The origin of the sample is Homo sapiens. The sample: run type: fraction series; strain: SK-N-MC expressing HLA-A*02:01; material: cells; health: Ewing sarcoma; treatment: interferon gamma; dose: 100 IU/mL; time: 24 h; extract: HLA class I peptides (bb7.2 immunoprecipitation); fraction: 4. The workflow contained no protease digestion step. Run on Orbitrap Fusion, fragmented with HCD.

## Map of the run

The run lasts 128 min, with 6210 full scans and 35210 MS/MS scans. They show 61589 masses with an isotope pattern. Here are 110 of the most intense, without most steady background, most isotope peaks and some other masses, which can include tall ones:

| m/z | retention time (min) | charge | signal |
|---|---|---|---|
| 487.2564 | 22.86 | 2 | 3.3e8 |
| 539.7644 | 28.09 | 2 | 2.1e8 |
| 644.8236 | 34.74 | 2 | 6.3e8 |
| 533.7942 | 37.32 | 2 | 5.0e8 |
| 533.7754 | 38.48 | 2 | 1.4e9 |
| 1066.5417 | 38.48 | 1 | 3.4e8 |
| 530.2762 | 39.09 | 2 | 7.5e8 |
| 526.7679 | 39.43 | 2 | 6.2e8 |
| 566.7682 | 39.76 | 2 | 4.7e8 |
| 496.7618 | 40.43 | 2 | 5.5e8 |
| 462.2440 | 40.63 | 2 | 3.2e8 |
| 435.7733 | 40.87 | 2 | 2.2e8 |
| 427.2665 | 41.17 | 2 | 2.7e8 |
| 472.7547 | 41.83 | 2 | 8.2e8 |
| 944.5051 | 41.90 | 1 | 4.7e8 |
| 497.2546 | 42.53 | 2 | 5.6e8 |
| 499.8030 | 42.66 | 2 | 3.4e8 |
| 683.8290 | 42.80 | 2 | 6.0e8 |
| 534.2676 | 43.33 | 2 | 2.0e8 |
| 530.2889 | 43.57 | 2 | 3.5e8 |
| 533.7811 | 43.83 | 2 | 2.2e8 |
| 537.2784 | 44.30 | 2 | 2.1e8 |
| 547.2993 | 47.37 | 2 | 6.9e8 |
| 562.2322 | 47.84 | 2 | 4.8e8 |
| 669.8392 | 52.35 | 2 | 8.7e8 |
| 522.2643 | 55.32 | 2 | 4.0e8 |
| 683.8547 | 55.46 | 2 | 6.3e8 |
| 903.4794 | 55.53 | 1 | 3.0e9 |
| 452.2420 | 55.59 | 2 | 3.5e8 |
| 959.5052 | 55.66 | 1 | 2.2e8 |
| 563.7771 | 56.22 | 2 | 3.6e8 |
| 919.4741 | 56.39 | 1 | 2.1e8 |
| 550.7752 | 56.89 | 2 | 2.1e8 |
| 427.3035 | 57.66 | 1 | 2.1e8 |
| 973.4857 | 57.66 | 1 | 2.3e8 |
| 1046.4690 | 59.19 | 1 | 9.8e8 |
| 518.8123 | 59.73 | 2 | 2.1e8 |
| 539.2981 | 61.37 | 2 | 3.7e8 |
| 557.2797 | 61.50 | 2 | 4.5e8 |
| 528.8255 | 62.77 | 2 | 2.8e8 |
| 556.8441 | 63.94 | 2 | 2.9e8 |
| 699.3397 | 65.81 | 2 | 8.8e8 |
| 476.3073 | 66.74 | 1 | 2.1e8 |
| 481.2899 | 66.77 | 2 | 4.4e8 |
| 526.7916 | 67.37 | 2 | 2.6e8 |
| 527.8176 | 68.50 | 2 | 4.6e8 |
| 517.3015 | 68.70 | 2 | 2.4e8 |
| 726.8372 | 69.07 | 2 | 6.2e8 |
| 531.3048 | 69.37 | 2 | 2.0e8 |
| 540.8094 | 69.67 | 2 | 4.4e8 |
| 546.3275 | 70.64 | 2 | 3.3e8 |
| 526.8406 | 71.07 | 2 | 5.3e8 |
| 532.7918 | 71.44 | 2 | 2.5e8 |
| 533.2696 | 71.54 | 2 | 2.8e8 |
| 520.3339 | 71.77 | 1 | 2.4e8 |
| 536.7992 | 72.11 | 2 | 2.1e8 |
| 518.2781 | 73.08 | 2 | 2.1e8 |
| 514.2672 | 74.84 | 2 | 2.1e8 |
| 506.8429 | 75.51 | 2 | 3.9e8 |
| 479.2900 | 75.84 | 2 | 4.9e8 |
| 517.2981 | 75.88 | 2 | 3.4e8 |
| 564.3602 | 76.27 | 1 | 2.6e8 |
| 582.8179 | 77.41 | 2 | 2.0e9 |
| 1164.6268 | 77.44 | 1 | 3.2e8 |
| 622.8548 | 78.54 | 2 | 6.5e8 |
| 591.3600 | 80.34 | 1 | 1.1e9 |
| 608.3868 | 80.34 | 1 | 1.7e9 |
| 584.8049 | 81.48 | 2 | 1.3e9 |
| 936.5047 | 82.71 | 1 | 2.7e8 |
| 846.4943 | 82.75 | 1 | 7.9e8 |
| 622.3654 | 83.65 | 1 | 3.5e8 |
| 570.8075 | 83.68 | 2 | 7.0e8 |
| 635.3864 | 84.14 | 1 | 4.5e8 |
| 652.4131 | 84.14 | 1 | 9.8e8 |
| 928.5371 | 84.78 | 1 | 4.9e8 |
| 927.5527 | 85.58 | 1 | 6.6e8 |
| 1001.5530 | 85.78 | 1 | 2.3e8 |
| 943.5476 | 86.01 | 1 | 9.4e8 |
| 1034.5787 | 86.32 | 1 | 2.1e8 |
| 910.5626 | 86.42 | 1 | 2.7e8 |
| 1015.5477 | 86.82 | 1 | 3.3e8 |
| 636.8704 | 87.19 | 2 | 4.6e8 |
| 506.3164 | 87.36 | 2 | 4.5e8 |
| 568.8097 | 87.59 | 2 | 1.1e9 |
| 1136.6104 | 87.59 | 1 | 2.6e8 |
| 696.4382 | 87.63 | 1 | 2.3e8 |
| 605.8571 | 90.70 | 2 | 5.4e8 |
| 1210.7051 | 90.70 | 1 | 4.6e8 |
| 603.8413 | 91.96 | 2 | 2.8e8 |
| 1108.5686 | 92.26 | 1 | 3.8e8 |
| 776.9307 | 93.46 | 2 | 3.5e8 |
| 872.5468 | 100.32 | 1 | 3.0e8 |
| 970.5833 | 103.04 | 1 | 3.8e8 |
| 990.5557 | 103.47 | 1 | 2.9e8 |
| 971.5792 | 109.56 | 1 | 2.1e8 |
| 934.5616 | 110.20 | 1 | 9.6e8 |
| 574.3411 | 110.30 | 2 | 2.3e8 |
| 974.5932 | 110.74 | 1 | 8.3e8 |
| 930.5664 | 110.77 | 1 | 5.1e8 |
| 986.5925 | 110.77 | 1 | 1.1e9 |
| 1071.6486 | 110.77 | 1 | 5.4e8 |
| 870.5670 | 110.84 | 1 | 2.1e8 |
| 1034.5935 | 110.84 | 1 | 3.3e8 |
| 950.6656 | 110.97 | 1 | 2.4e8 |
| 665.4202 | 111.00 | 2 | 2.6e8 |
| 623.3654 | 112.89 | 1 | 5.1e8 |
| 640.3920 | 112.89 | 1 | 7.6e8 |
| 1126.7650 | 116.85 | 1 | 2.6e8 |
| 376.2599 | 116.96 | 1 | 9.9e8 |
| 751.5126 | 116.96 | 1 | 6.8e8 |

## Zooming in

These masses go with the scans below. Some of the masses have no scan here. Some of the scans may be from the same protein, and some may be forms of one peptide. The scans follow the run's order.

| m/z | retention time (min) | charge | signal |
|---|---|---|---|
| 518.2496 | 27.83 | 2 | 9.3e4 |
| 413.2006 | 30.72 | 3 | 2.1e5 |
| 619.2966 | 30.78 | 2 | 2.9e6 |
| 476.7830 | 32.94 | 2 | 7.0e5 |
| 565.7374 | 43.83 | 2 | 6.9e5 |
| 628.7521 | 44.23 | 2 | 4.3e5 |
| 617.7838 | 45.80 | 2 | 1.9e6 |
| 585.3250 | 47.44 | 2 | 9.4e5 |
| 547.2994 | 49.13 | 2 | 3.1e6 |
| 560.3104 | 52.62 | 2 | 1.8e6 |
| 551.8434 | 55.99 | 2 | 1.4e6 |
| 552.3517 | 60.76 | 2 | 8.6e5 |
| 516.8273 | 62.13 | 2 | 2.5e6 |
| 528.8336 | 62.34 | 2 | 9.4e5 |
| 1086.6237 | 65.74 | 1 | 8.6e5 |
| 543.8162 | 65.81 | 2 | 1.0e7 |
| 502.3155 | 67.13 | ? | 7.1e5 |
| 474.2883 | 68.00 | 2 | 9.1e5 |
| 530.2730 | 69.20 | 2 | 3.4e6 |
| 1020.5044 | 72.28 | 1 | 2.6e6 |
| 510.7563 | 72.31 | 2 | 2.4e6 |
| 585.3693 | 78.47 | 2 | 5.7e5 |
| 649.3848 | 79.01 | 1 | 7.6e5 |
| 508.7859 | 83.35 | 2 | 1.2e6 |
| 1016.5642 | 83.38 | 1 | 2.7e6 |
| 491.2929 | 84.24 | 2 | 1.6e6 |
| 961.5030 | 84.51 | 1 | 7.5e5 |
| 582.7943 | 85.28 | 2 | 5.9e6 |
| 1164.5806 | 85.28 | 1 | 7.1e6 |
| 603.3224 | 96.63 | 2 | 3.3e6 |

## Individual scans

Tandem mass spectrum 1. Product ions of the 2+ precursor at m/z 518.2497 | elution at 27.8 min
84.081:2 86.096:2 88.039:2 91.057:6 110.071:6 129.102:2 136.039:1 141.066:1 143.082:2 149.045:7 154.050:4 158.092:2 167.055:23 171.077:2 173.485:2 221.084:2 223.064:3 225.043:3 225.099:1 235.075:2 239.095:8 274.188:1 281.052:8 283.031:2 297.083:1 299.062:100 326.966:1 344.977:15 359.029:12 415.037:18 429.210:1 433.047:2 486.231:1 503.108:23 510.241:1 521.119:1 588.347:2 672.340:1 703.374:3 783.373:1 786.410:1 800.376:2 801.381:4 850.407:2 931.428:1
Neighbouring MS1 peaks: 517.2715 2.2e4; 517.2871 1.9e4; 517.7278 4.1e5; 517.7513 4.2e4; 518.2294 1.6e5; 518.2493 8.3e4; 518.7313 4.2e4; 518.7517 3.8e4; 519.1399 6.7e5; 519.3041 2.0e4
Peak assignments: y2 (274.188) | y5 (588.347) | y6 (703.374) | y7 (850.407) | y7-CH4SO (786.410) | a2 (158.092) | imm. D (88.039)
Interpretation: NAM(ox)DNTVRV - strong, 90%
From: U5 small nuclear ribonucleoprotein 40 kDa protein (SNRNP40, Q96DI7)

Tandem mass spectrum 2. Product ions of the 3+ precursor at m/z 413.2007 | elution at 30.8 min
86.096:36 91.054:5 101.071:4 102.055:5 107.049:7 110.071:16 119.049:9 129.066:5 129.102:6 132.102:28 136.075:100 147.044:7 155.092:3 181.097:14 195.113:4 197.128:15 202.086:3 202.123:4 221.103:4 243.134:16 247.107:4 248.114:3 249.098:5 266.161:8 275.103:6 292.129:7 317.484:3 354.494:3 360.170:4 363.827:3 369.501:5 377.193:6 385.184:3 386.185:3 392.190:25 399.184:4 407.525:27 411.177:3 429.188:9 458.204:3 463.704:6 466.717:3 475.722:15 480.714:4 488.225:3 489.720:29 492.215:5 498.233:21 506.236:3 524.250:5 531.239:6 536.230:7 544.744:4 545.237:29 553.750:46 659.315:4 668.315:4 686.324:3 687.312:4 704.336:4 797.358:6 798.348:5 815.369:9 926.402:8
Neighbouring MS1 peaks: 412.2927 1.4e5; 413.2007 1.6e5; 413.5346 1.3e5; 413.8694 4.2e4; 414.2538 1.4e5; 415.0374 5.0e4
Peak assignments: y1 (132.102) | b2 (292.129) | b3 (429.188) | b5 (686.324) | b6 (815.369) | b7++ (489.720) | b8++ (553.750) | y2-NH3 (243.134) | b2-NH3 (275.103) | b3-H2O (411.177) | b5-H2O (668.315) | b6-H2O (797.358) | b6-NH3 (798.348) | b6-H2O++ (399.184) | b7-H2O++ (480.714) | b8-H2O++ (544.744) | b8-NH3++ (545.237) | precursor-NH3+++ (407.525) | internal HK (266.161) | internal HKEE (524.250) | imm. L/I (86.096) | imm. Q (101.071) | imm. E (102.055) | imm. H (110.071) | imm. Y (136.075)
Interpretation: YQHKEEYQL - very strong, 99%
From: Nucleolar RNA helicase 2 (DDX21, Q9NR30)

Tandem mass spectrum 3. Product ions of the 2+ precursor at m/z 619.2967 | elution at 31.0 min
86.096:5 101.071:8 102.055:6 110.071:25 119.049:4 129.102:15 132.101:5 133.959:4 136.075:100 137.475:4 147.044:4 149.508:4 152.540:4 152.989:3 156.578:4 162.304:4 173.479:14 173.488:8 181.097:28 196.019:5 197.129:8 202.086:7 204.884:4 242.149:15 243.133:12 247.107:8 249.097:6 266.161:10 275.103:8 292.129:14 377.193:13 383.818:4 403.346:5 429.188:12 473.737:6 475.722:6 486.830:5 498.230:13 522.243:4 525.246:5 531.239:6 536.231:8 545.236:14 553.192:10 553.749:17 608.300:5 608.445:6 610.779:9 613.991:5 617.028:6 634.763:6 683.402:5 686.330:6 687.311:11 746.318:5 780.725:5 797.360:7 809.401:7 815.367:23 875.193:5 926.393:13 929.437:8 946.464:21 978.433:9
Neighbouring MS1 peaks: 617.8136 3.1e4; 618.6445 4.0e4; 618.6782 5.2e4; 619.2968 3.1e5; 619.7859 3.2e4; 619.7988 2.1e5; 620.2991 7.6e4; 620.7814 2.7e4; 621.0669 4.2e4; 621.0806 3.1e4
Same neutral mass as scan 2, at another charge and at about the same time. Shared peaks include scan 2's b2, b3, b5, b6, b8++ and y1.
Peak assignments: y1 (132.101) | y6 (809.401) | y7 (946.464) | y7++ (473.737) | b2 (292.129) | b3 (429.188) | b5 (686.330) | b6 (815.367) | b7 (978.433) | b8++ (553.749) | y2-H2O (242.149) | y2-NH3 (243.133) | y7-NH3 (929.437) | b2-NH3 (275.103) | b6-H2O (797.360) | b8-NH3++ (545.236) | precursor-NH3++ (610.779) | internal HK (266.161) | imm. L/I (86.096) | imm. Q (101.071) | imm. E (102.055) | imm. H (110.071) | imm. Y (136.075)
Interpretation: YQHKEEYQL - very strong, 99%
From: Nucleolar RNA helicase 2 (DDX21, Q9NR30)

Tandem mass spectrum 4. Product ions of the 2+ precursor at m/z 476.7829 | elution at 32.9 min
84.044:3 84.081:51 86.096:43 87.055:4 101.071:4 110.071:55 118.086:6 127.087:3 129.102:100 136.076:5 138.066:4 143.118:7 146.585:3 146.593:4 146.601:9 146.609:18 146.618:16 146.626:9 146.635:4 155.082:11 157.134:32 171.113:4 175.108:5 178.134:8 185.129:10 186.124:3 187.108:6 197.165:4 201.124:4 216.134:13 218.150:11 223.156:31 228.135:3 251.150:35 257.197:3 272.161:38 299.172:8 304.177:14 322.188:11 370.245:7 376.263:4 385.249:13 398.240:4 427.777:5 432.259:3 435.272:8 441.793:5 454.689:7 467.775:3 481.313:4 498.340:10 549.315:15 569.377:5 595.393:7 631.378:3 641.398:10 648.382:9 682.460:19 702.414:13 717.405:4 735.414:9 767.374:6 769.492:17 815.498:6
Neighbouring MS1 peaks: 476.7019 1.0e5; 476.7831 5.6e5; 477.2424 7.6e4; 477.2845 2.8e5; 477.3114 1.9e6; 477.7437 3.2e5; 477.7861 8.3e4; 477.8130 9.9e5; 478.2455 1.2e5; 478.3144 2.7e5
Peak assignments: y2 (218.150) | y6 (631.378) | y7 (702.414) | y8 (815.498) | b2 (251.150) | b3 (322.188) | b4 (435.272) | b5 (549.315) | b6 (648.382) | b7 (735.414) | b8++ (432.259) | y2-NH3 (201.124) | b3-H2O (304.177) | b7-H2O (717.405) | a2 (223.156) | precursor-H2O++ (467.775) | internal AIN (299.172) | internal AINV (398.240) | imm. K-NH3 (84.081) | imm. L/I (86.096) | imm. N (87.055) | imm. H (110.071)
Interpretation: HLAINVSKA - very strong, 99%
From: Glutathione S-transferase 3, mitochondrial (MGST3, O14880)
Probably co-isolated: ALKKQLPGV [z=2] - y1 (118.086) | y2 (175.108) | b2 (185.129) | y3 (272.161) | b5 (569.377) | y6 (641.398) | b6 (682.460) | y7 (769.492)

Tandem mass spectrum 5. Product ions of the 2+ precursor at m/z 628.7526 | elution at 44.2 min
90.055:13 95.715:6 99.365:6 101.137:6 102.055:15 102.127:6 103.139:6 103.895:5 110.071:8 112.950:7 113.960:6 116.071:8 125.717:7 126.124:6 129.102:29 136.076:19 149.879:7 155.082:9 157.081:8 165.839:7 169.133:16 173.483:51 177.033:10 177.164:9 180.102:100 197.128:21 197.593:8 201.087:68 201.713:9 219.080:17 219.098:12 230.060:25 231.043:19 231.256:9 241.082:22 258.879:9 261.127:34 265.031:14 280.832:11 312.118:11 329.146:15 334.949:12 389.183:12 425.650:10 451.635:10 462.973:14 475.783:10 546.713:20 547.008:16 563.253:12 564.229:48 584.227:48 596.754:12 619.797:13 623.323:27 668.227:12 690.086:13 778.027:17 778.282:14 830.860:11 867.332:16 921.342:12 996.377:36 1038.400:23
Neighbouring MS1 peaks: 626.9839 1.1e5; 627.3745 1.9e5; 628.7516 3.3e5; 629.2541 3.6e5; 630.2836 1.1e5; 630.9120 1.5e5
Peak assignments: none
Interpretation: none found

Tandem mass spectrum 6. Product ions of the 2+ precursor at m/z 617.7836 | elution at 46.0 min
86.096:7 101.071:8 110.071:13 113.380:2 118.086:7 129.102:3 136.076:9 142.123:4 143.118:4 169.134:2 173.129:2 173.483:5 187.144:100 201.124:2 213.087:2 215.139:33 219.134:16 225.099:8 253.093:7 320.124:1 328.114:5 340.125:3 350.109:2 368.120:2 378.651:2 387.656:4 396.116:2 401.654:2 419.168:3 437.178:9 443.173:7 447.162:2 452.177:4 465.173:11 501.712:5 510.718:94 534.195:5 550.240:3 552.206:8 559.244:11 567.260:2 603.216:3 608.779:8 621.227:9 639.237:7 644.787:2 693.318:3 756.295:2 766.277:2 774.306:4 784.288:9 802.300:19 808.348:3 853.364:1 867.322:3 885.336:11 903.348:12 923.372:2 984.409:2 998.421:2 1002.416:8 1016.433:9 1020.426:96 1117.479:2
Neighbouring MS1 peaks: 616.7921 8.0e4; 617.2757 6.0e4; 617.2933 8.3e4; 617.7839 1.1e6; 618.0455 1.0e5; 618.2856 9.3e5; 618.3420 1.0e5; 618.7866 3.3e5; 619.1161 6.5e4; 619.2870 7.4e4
Peak assignments: y1 (118.086) | y2 (219.134) | y6 (693.318) | y7 (808.348) | y8 (923.372) | y9 (1020.426) | y9++ (510.718) | y10++ (567.260) | b2 (215.139) | b8 (853.364) | b9 (1016.433) | b10 (1117.479) | b10++ (559.244) | y2-H2O (201.124) | y9-H2O (1002.416) | y9-H2O++ (501.712) | b9-H2O (998.421) | b10-H2O++ (550.240) | a2 (187.144) | precursor-H2O++ (608.779) | internal PD (213.087) | internal HS (225.099) | internal DH (253.093) | internal PDD (328.114) | internal DHS (340.125) | internal DDH (368.120) | internal PDDH (465.173) | internal PDDHS (552.206) | internal PDDHSS (639.237) | imm. L/I (86.096) | imm. H (110.071) | imm. Y (136.076)
Interpretation: TLPDDHSSYTV - very strong, 99%
From: Interferon regulatory factor 1 (IRF1, P10914)

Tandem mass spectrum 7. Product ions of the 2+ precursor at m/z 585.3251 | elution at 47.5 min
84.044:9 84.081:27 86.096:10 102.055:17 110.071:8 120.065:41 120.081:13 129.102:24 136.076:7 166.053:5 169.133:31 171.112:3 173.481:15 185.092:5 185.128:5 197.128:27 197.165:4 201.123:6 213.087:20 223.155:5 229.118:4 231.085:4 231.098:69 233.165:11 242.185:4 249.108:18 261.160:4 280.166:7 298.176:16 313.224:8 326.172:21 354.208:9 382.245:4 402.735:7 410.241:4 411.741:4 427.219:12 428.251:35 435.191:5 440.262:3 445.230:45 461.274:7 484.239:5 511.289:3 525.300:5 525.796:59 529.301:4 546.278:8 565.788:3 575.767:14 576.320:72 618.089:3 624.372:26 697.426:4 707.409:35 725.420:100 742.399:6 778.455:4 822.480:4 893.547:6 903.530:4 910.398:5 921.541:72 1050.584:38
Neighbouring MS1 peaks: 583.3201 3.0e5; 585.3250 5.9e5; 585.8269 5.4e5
Peak assignments: y1 (120.065) | y2 (249.108) | y4 (445.230) | y5 (546.278) | y7 (742.399) | b2 (242.185) | b3 (313.224) | b4 (428.251) | b5 (525.300) | b6 (624.372) | b7 (725.420) | b8 (822.480) | b8++ (411.741) | b9 (921.541) | b9++ (461.274) | b10 (1050.584) | b10++ (525.796) | y1-H2O (102.055) | y2-H2O (231.098) | y4-H2O (427.219) | b4-H2O (410.241) | b7-H2O (707.409) | b7-H2O++ (354.208) | b8-H2O++ (402.735) | b9-H2O (903.530) | a7 (697.426) | a9 (893.547) | precursor-H2O++ (576.320) | internal PV-CO (169.133) | internal DP-CO (185.092) | internal LA (185.128) | internal PV (197.128) | internal VT (201.123) | internal DP (213.087) | internal VE (229.118) | internal PVT-H2O (280.166) | internal PVT (298.176) | internal PVE (326.172) | imm. E-H2O (84.044) | imm. K-NH3 (84.081) | imm. L/I (86.096)
Interpretation: KLADPVTPVET - very strong, 99%
From: Guanine nucleotide-binding protein-like 3-like protein (GNL3L, Q9NVN8)

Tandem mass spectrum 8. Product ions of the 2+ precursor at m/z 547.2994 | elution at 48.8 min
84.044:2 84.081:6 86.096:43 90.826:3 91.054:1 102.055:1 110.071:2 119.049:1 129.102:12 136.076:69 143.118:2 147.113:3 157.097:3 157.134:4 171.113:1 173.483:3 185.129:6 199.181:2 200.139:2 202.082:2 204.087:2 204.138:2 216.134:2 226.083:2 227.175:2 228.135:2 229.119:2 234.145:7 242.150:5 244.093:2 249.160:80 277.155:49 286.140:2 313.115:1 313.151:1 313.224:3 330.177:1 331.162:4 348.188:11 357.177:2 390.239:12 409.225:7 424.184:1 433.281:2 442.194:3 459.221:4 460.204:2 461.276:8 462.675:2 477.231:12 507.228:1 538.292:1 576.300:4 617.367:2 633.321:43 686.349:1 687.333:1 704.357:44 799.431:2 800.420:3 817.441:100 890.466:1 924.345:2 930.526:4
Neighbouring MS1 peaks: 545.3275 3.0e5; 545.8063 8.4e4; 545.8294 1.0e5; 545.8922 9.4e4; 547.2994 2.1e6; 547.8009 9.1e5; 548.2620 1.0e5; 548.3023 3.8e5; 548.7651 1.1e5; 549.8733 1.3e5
Peak assignments: none
Interpretation: unknown

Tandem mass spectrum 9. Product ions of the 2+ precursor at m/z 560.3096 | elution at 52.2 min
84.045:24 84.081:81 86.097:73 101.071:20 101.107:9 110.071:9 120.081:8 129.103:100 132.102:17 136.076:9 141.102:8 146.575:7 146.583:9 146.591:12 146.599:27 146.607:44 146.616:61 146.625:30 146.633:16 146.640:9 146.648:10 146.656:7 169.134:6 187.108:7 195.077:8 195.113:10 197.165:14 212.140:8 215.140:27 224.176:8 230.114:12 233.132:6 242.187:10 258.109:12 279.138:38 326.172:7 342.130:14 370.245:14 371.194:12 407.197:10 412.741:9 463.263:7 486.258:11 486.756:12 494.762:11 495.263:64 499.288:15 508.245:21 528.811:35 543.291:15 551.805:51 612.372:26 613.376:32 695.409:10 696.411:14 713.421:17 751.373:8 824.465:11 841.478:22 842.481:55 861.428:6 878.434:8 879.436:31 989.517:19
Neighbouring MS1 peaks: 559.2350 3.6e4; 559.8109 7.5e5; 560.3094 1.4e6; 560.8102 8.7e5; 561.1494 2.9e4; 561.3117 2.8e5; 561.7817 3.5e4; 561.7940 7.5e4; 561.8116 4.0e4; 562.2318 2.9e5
Peak assignments: y1 (132.102) | y2 (279.138) | y3 (407.197) | y4 (508.245) | y7 (878.434) | b2 (242.187) | b3 (370.245) | b4 (499.288) | b5 (612.372) | b6 (713.421) | b7 (841.478) | b8++ (494.762) | y2-CH4SO (215.140) | b2-H2O (224.176) | b6-H2O (695.409) | a1 (101.107) | internal IQE (371.194) | imm. E-H2O (84.045) | imm. K-NH3 (84.081) | imm. L/I (86.097) | imm. Q (101.071)
Interpretation: KIQELTQM(ox)L - very strong, 99%
From: Centrosomal protein of 72 kDa (CEP72, Q9P209)

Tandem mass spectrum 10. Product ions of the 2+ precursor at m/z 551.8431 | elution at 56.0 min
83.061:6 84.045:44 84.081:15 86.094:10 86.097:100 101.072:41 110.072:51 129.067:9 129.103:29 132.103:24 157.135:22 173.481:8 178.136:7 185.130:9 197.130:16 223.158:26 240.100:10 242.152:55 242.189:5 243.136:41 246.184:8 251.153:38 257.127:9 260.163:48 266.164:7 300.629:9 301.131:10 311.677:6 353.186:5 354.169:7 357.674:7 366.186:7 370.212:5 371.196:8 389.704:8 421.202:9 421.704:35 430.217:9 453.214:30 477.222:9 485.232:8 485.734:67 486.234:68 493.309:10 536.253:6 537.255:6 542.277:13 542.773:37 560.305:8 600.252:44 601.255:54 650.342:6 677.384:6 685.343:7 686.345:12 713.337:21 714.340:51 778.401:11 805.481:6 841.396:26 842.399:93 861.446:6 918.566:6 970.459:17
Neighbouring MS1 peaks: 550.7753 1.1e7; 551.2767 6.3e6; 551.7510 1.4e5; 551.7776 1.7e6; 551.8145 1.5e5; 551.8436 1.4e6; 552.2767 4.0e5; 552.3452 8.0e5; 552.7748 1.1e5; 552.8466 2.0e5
Peak assignments: y2 (246.184) | y5 (677.384) | y6 (805.481) | y7 (918.566) | b2 (185.130) | b8++ (493.309) | a2 (157.135) | imm. K-NH3 (84.081) | imm. L/I (86.097) | imm. H (110.072)
Interpretation: AILKFFHKV - strong, 95%
From: TBC1 domain family member 24 (TBC1D24, Q9ULP9)
Probably co-isolated: HLSDM(ox)LQQL [z=2] - y1 (132.103) | b2 (251.153) | y2 (260.163) | b4 (453.214) | b5 (600.252) | b6 (713.337) | b7 (841.396)

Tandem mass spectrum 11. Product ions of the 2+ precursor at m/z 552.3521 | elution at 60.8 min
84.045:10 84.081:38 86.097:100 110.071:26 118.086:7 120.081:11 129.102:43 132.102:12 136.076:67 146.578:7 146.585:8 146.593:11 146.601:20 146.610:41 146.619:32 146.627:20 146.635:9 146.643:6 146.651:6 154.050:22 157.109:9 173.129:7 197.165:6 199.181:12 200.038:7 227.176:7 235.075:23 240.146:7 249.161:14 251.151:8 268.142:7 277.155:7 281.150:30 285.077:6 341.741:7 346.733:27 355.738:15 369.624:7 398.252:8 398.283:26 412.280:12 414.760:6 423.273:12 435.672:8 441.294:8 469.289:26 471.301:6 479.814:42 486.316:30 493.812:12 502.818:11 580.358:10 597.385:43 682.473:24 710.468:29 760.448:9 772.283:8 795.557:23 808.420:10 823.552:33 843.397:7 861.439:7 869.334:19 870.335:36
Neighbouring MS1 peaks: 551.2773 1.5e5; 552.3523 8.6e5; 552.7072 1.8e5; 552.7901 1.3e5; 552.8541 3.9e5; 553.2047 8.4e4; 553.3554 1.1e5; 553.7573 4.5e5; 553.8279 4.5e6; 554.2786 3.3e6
Peak assignments: y1 (118.086) | y2 (281.150) | b3 (398.252) | b4 (469.289) | b5 (597.385) | b6 (710.468) | b6++ (355.738) | b7 (823.552) | b7++ (412.280) | b8++ (493.812) | b2-NH3 (268.142) | b5-NH3 (580.358) | b6-H2O++ (346.733) | a4 (441.294) | a6 (682.473) | a7 (795.557) | imm. Q-NH3 (84.045) | imm. K-NH3 (84.081) | imm. L/I (86.097) | imm. Y (136.076)
Interpretation: RQLAKLLYV - very strong, 99%
From: AP-1 complex subunit gamma-like 2 (AP1G2, O75843)

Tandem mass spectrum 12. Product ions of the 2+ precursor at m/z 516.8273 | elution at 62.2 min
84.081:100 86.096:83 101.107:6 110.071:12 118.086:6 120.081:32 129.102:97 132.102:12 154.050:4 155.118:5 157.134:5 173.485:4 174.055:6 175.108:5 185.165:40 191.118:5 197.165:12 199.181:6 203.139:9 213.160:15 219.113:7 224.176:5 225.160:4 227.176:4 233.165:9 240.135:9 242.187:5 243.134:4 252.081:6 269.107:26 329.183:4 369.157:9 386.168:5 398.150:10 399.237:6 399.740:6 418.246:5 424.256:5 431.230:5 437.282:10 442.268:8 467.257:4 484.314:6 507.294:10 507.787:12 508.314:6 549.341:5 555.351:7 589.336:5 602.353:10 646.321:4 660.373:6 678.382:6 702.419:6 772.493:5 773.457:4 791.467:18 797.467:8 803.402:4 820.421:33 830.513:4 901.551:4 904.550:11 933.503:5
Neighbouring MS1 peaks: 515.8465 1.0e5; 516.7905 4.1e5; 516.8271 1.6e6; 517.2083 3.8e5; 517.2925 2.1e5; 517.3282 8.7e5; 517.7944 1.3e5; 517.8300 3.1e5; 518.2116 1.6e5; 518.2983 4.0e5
Peak assignments: y1 (132.102) | y2 (203.139) | y5 (549.341) | y6 (678.382) | y7 (791.467) | y8 (904.550) | b2 (242.187) | b4 (484.314) | b7 (830.513) | b8 (901.551) | y6-H2O (660.373) | y7-H2O (773.457) | b2-H2O (224.176) | b2-NH3 (225.160) | a1 (101.107) | precursor-NH3++ (508.314) | internal EKA (329.183) | internal KAFA (418.246) | internal LEKA (442.268) | imm. K-NH3 (84.081) | imm. L/I (86.096) | imm. F (120.081)
Interpretation: KLLEKAFAI - very strong, 99%
From: TBC1 domain family member 24 (TBC1D24, Q9ULP9)

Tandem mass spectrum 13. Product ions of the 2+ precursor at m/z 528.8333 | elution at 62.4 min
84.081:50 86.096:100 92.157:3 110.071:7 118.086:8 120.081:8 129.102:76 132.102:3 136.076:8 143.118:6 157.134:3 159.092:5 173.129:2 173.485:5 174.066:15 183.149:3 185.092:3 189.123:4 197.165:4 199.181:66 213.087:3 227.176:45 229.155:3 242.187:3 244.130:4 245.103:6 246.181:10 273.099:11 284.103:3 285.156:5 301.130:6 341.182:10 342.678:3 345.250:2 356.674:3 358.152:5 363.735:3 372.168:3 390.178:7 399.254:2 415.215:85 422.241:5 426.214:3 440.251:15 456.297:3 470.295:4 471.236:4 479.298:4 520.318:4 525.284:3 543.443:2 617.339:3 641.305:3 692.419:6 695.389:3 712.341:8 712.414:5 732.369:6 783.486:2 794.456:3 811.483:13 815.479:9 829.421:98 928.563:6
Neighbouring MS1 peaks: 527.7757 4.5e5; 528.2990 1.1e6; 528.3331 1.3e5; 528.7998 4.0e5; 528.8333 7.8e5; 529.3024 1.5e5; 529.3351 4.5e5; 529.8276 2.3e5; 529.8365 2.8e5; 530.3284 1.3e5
Peak assignments: y1 (118.086) | y2 (246.181) | y3 (345.250) | y7 (815.479) | y8 (928.563) | b2 (242.187) | b6 (712.414) | b7 (811.483) | b8++ (470.295) | y2-NH3 (229.155) | b4-NH3 (525.284) | b6-NH3 (695.389) | b7-NH3 (794.456) | a7 (783.486) | precursor-NH3++ (520.318) | internal NGL (285.156) | internal WNG (358.152) | internal LWNG (471.236) | imm. K-NH3 (84.081) | imm. L/I (86.096) | imm. W (159.092)
Interpretation: KLWNGLVKV - very strong, 99%
From: N-acetylgalactosaminyltransferase 7 (GALNT7, Q86SF2)

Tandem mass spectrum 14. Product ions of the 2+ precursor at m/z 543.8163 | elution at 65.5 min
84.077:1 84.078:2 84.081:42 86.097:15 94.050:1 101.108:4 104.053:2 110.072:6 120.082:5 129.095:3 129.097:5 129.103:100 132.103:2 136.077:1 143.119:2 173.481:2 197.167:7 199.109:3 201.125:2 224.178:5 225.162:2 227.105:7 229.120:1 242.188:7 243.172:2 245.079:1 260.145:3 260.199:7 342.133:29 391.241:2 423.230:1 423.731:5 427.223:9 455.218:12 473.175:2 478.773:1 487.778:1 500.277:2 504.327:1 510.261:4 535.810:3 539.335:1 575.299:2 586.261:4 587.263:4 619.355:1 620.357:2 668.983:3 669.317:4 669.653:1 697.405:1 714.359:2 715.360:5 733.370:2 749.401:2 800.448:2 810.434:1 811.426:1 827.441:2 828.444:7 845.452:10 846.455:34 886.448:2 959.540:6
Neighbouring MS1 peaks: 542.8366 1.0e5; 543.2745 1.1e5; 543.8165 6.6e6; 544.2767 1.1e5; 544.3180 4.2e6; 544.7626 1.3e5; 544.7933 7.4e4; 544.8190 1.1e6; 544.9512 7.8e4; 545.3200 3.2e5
Peak assignments: y1 (132.103) | y2 (260.199) | y3 (391.241) | y4 (504.327) | y5 (619.355) | y7 (845.452) | y7++ (423.230) | b2 (242.188) | b7 (827.441) | y2-NH3 (243.172) | b2-H2O (224.178) | b2-NH3 (225.162) | a1 (101.108) | imm. K-NH3 (84.081) | imm. L/I (86.097) | imm. M (104.053)
Interpretation: KLPEDIMKL - very strong, 99%
From: Interferon regulatory factor 1 (IRF1, P10914)

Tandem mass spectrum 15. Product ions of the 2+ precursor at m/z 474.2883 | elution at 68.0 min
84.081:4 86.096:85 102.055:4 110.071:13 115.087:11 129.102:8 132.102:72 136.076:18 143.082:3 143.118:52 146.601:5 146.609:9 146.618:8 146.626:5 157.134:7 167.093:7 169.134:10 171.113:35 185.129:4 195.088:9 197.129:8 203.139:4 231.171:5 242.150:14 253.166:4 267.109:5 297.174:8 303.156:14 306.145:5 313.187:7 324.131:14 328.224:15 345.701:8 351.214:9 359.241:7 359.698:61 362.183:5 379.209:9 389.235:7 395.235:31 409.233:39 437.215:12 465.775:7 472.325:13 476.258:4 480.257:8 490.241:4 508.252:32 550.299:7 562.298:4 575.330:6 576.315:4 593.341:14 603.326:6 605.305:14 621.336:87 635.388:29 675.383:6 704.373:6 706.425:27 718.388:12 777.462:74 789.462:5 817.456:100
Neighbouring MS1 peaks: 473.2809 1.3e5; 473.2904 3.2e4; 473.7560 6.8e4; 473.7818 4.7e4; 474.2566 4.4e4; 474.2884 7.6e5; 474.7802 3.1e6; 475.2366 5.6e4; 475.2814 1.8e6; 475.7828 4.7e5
Peak assignments: y1 (132.102) | y2 (203.139) | y3 (359.241) | y4 (472.325) | y5 (635.388) | y6 (706.425) | y7 (777.462) | y7++ (389.235) | b2 (171.113) | b3 (242.150) | b4 (313.187) | a2 (143.118) | precursor-NH3++ (465.775) | internal AA-CO (115.087) | internal AA (143.082) | internal AAY (306.145) | imm. L/I (86.096) | imm. Y (136.076)
Interpretation: AVAAYLRAL - very strong, 99%
From: UDP-N-acetylglucosamine--peptide N-acetylglucosaminyltransferase 110 kDa subunit (OGT, O15294)
Probably co-isolated: ALGHELPVL [z=2] - b2 (185.129) | y2 (231.171) | y3 (328.224) | b4 (379.209) | b5 (508.252) | b6 (621.336) | b7 (718.388) | b8 (817.456)

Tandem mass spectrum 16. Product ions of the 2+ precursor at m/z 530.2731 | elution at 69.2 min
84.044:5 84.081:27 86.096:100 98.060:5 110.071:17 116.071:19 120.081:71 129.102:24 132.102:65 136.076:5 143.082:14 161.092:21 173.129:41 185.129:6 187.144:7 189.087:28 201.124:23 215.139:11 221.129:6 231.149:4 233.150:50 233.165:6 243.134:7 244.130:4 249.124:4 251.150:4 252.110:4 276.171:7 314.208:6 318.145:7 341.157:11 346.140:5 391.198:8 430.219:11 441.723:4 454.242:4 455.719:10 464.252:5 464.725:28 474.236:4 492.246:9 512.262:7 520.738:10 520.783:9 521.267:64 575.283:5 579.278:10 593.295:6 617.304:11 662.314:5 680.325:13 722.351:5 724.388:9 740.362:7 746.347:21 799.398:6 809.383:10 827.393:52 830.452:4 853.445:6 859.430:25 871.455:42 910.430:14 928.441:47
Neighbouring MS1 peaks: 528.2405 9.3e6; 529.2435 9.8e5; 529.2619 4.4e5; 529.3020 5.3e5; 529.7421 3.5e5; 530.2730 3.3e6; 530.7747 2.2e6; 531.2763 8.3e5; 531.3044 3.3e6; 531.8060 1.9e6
Peak assignments: y1 (132.102) | y2 (233.150) | y6 (724.388) | y7 (871.455) | b2 (189.087) | b4 (464.252) | b5 (579.278) | b6 (680.325) | b7 (827.393) | b8 (928.441) | b8++ (464.725) | y2-H2O (215.139) | y7-H2O (853.445) | b3-H2O (318.145) | b6-H2O (662.314) | b7-H2O (809.383) | b8-H2O (910.430) | b8-H2O++ (455.719) | a2 (161.092) | a7 (799.398) | precursor-H2O++ (521.267) | internal TF-CO (221.129) | internal KD (244.130) | internal TF (249.124) | internal FK (276.171) | internal FKD (391.198) | internal TFKD (492.246) | imm. K-NH3 (84.081) | imm. L/I (86.096) | imm. F (120.081)
Interpretation: STFKDTFTL - very strong, 99%
From: ETS-related transcription factor Elf-4 (ELF4, Q99607)

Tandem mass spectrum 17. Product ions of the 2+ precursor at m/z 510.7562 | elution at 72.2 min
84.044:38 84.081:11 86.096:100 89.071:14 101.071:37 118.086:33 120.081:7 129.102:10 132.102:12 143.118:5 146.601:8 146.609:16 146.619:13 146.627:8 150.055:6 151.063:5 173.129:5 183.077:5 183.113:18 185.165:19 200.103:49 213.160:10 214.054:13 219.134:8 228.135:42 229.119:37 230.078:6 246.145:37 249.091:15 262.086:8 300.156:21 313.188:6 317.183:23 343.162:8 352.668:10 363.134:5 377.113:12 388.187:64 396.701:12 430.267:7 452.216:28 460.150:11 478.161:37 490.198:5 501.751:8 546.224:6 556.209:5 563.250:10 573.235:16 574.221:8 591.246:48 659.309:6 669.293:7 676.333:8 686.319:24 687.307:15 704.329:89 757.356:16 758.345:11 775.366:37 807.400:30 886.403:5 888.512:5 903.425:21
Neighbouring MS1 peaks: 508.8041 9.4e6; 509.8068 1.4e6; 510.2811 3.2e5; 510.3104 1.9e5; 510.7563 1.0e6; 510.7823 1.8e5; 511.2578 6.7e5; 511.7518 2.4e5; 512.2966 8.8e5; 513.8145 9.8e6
Peak assignments: y1 (118.086) | y2 (246.145) | y3 (317.183) | y4 (430.267) | b2 (249.091) | b3 (363.134) | b4 (478.161) | b5 (591.246) | b6 (704.329) | b7 (775.366) | b8 (903.425) | y2-H2O (228.135) | y2-NH3 (229.119) | y3-NH3 (300.156) | b4-H2O (460.150) | b5-H2O (573.235) | b5-NH3 (574.221) | b6-H2O (686.319) | b6-NH3 (687.307) | b7-H2O (757.356) | b7-NH3 (758.345) | b8-NH3 (886.403) | a5 (563.250) | a6 (676.333) | precursor-H2O++ (501.751) | internal AQ (200.103) | internal ND (230.078) | internal M(ox)N (262.086) | internal LAQ (313.188) | internal NDL (343.162) | internal M(ox)ND (377.113) | internal M(ox)NDL (490.198) | imm. Q-NH3 (84.044) | imm. L/I (86.096) | imm. Q (101.071)
Interpretation: TM(ox)NDLLAQV - very strong, 99%
From: AP-1 complex subunit gamma-like 2 (AP1G2, O75843)

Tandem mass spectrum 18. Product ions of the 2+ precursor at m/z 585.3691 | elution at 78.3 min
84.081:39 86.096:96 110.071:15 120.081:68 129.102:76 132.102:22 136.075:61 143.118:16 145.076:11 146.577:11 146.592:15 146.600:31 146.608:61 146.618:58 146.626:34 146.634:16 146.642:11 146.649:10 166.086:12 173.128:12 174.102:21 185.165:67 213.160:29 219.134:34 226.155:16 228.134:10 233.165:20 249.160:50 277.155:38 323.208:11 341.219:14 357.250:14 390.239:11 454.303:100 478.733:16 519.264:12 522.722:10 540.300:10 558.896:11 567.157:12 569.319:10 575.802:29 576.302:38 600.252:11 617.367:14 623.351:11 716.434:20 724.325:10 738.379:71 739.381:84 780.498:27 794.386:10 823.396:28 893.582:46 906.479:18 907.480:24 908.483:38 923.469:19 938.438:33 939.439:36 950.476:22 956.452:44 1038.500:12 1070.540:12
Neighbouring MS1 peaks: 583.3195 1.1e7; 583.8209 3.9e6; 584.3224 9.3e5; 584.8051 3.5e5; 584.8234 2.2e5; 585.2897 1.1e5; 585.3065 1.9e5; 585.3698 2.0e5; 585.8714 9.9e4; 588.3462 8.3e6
Peak assignments: y1 (132.102) | y3 (357.250) | y4 (454.303) | y6++ (341.219) | y7 (780.498) | y8 (893.582) | b2 (277.155) | b3 (390.239) | b5 (617.367) | b6 (716.434) | a2 (249.160) | internal PPK (323.208) | imm. K-NH3 (84.081) | imm. L/I (86.096) | imm. Y (136.075)
Interpretation: YLIVQVPPKI - very strong, 99%
From: Limbic system-associated membrane protein (LSAMP, Q13449)

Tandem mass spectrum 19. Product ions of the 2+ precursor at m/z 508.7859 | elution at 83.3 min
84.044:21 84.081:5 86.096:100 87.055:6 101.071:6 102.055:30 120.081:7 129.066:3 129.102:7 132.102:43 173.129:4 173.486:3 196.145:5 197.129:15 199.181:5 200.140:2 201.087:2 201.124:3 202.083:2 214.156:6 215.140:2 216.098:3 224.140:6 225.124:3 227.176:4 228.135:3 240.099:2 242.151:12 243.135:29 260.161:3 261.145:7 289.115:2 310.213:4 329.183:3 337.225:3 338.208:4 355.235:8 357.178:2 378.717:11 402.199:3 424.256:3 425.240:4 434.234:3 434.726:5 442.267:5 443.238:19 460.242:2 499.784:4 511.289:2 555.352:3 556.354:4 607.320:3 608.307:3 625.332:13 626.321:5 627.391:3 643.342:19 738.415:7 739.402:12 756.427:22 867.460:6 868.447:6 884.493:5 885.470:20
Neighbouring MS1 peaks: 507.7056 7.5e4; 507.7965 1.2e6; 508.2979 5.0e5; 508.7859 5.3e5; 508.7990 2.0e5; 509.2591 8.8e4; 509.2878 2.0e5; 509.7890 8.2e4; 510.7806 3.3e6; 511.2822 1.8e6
Peak assignments: y1 (132.102) | y2 (261.145) | b2 (242.151) | b3 (355.235) | b4 (442.267) | b6 (643.342) | b7 (756.427) | b8 (885.470) | y2-H2O (243.135) | b2-H2O (224.140) | b2-NH3 (225.124) | b3-H2O (337.225) | b3-NH3 (338.208) | b4-H2O (424.256) | b4-NH3 (425.240) | b5-H2O (511.289) | b6-H2O (625.332) | b6-NH3 (626.321) | b7-H2O (738.415) | b7-NH3 (739.402) | b8-H2O (867.460) | b8-NH3 (868.447) | a1 (101.071) | a2 (214.156) | precursor-H2O++ (499.784) | internal IS-CO (173.129) | internal LI-CO (199.181) | internal NL-CO (200.140) | internal IS (201.124) | internal SN (202.083) | internal LI (227.176) | internal NL (228.135) | internal SSN (289.115) | internal NLE (357.178) | internal ISSN (402.199) | imm. E-H2O (84.044) | imm. L/I (86.096) | imm. N (87.055) | imm. E (102.055)
Interpretation: QLISSNLEL - very strong, 99%
From: Proteasome subunit beta type-7 (PSMB7, Q99436)

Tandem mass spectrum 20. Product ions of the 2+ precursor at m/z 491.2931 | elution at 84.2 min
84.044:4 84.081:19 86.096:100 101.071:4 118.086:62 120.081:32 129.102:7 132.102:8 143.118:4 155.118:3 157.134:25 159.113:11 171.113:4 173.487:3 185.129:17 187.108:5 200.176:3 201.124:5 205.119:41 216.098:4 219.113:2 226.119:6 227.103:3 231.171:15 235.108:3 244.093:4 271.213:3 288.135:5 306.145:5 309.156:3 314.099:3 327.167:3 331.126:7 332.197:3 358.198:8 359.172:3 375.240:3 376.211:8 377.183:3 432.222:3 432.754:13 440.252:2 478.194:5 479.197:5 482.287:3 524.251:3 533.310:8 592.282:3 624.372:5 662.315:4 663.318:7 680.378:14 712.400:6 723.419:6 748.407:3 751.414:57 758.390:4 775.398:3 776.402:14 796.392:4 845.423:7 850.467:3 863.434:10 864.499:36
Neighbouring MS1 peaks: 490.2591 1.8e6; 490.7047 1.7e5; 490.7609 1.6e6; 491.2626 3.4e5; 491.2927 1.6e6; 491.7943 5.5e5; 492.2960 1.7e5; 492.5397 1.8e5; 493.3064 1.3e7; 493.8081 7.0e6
Peak assignments: y1 (118.086) | y2 (231.171) | b3 (375.240) | b5 (533.310) | b6 (680.378) | b7 (751.414) | b7++ (376.211) | b8 (864.499) | b8++ (432.754) | a2 (200.176) | a7 (723.419) | precursor-H2O++ (482.287) | internal AL-CO (157.134) | internal AL (185.129) | internal AF (219.113) | internal FS (235.108) | internal FSA-H2O (288.135) | internal FSA (306.145) | internal FAL (332.197) | internal SAFA (377.183) | imm. K-NH3 (84.081) | imm. L/I (86.096) | imm. F (120.081)
Interpretation: KVFSAFALV - very strong, 99%
From: Peroxisomal membrane protein PEX13 (PEX13, Q92968)

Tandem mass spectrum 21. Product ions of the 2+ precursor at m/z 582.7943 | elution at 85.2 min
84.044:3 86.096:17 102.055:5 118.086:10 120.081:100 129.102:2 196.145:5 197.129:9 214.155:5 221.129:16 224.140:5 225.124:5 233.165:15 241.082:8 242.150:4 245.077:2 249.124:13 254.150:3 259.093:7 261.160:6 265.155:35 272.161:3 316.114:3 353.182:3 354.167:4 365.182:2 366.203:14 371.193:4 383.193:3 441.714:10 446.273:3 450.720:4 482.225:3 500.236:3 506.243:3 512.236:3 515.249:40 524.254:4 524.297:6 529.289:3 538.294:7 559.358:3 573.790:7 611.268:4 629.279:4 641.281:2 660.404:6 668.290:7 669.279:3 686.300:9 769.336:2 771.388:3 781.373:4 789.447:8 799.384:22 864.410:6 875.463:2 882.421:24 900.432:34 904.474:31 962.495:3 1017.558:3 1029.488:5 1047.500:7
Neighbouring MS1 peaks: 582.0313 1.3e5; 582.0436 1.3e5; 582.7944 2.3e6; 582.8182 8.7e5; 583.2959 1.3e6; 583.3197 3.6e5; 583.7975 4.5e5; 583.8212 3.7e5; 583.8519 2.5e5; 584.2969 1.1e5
Peak assignments: y1 (118.086) | y2 (265.155) | y3 (366.203) | b2 (242.150) | b3 (371.193) | b4 (500.236) | b5 (629.279) | b6 (686.300) | b7 (799.384) | b8 (900.432) | b9 (1047.500) | b2-H2O (224.140) | b2-NH3 (225.124) | b3-H2O (353.182) | b3-NH3 (354.167) | b4-H2O (482.225) | b5-H2O (611.268) | b6-H2O (668.290) | b6-NH3 (669.279) | b7-H2O (781.373) | b8-H2O (882.421) | b9-H2O (1029.488) | a2 (214.155) | a7 (771.388) | precursor-H2O++ (573.790) | internal TF-CO (221.129) | internal EE-H2O (241.082) | internal TF (249.124) | internal GIT-H2O (254.150) | internal EE (259.093) | internal GIT (272.161) | internal EEG (316.114) | imm. E-H2O (84.044) | imm. L/I (86.096) | imm. E (102.055) | imm. F (120.081)
Interpretation: QLEEEGITFV - very strong, 99%
From: SEC14-like protein 1 (SEC14L1, Q92503)
Probably co-isolated: FLDETLRSLA [z=2] - b2 (261.160) | y4 (446.273) | y5 (559.358) | y6 (660.404) | y7 (789.447) | b7 (875.463) | y8 (904.474) | b8 (962.495) | y9 (1017.558)

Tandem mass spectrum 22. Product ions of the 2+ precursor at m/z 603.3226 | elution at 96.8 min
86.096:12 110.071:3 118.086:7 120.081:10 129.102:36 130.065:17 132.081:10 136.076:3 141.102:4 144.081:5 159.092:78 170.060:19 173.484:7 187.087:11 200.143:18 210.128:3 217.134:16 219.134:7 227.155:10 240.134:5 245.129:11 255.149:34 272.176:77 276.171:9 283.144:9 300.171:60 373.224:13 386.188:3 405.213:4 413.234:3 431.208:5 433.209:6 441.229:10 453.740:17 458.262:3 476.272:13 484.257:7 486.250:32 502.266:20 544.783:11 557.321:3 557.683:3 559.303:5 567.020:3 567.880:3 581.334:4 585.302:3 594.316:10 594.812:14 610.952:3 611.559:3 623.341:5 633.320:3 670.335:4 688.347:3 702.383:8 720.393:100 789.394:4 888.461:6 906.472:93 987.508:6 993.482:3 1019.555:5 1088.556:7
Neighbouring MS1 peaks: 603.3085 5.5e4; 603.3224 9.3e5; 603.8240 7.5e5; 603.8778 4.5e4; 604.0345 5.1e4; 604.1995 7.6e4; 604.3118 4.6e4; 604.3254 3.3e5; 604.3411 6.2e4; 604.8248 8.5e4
Peak assignments: y1 (118.086) | y2 (219.134) | y4 (476.272) | y5 (623.341) | y6 (720.393) | y7 (906.472) | y7++ (453.740) | y8 (1019.555) | b2 (300.171) | b3 (486.250) | b7 (987.508) | b8 (1088.556) | b8++ (544.783) | y4-H2O (458.262) | y6-H2O (702.383) | y7-H2O (888.461) | a2 (272.176) | precursor-H2O++ (594.316) | precursor-NH3++ (594.812) | internal PF-CO (217.134) | internal PF (245.129) | internal FK (276.171) | internal PFK (373.224) | internal FKE (405.213) | internal WPF (431.208) | internal PFKE (502.266) | internal WPFK (559.303) | imm. L/I (86.096) | imm. F (120.081) | imm. W (159.092)
Interpretation: WLWPFKETV - very strong, 99%
From: Alpha-mannosidase 2C1 (MAN2C1, Q9NTJ4)

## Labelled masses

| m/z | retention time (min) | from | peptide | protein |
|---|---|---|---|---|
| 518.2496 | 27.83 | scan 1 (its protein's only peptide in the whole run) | NAM(ox)DNTVRV | SNRNP40 (rests on one peptide) |
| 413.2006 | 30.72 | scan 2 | YQHKEEYQL | DDX21 |
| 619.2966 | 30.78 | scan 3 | YQHKEEYQL | DDX21 |
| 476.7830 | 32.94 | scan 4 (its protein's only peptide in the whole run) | HLAINVSKA | MGST3 (rests on one peptide) |
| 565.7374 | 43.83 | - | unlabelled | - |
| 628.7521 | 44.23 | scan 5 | unlabelled | - |
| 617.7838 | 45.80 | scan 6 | TLPDDHSSYTV | IRF1 |
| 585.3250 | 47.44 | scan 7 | KLADPVTPVET | GNL3L |
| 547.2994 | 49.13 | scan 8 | unlabelled | - |
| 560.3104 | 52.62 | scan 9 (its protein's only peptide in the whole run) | KIQELTQM(ox)L | CEP72 (rests on one peptide) |
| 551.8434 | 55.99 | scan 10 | AILKFFHKV | TBC1D24 |
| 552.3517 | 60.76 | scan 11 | RQLAKLLYV | AP1G2 |
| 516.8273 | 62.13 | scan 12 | KLLEKAFAI | TBC1D24 |
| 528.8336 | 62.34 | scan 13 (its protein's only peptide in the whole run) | KLWNGLVKV | GALNT7 (rests on one peptide) |
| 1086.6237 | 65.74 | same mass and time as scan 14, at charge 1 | KLPEDIMKL | IRF1 |
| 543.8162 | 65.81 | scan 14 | KLPEDIMKL | IRF1 |
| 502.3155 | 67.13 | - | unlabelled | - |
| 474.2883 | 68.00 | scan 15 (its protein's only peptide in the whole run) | AVAAYLRAL | OGT (rests on one peptide) |
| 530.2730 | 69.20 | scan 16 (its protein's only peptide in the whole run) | STFKDTFTL | ELF4 (rests on one peptide) |
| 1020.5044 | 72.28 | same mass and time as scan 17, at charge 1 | TM(ox)NDLLAQV | AP1G2 |
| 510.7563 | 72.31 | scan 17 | TM(ox)NDLLAQV | AP1G2 |
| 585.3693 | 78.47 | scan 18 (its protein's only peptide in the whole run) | YLIVQVPPKI | LSAMP (rests on one peptide) |
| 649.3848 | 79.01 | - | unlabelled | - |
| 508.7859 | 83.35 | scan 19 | QLISSNLEL | PSMB7 |
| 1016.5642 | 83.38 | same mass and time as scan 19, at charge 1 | QLISSNLEL | PSMB7 |
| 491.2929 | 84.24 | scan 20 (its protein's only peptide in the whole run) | KVFSAFALV | PEX13 (rests on one peptide) |
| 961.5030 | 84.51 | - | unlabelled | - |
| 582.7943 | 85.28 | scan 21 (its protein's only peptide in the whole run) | QLEEEGITFV | SEC14L1 (rests on one peptide) |
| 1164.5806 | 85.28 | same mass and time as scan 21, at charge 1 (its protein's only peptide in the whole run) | QLEEEGITFV | SEC14L1 (rests on one peptide) |
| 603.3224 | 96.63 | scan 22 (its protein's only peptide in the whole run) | WLWPFKETV | MAN2C1 (rests on one peptide) |

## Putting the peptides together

- Scans 6 and 14: 2 peptides of Interferon regulatory factor 1 (IRF1, P10914). These scans cover residues 156-166 and 232-240 of its 325 residues.
- Scans 10 and 12: 2 peptides of TBC1 domain family member 24 (TBC1D24, Q9ULP9). These scans cover residues 246-254 and 284-292 of its 559 residues.
- Scans 11 and 17: 2 peptides of AP-1 complex subunit gamma-like 2 (AP1G2, O75843). These scans cover residues 49-57 and 267-275 of its 785 residues.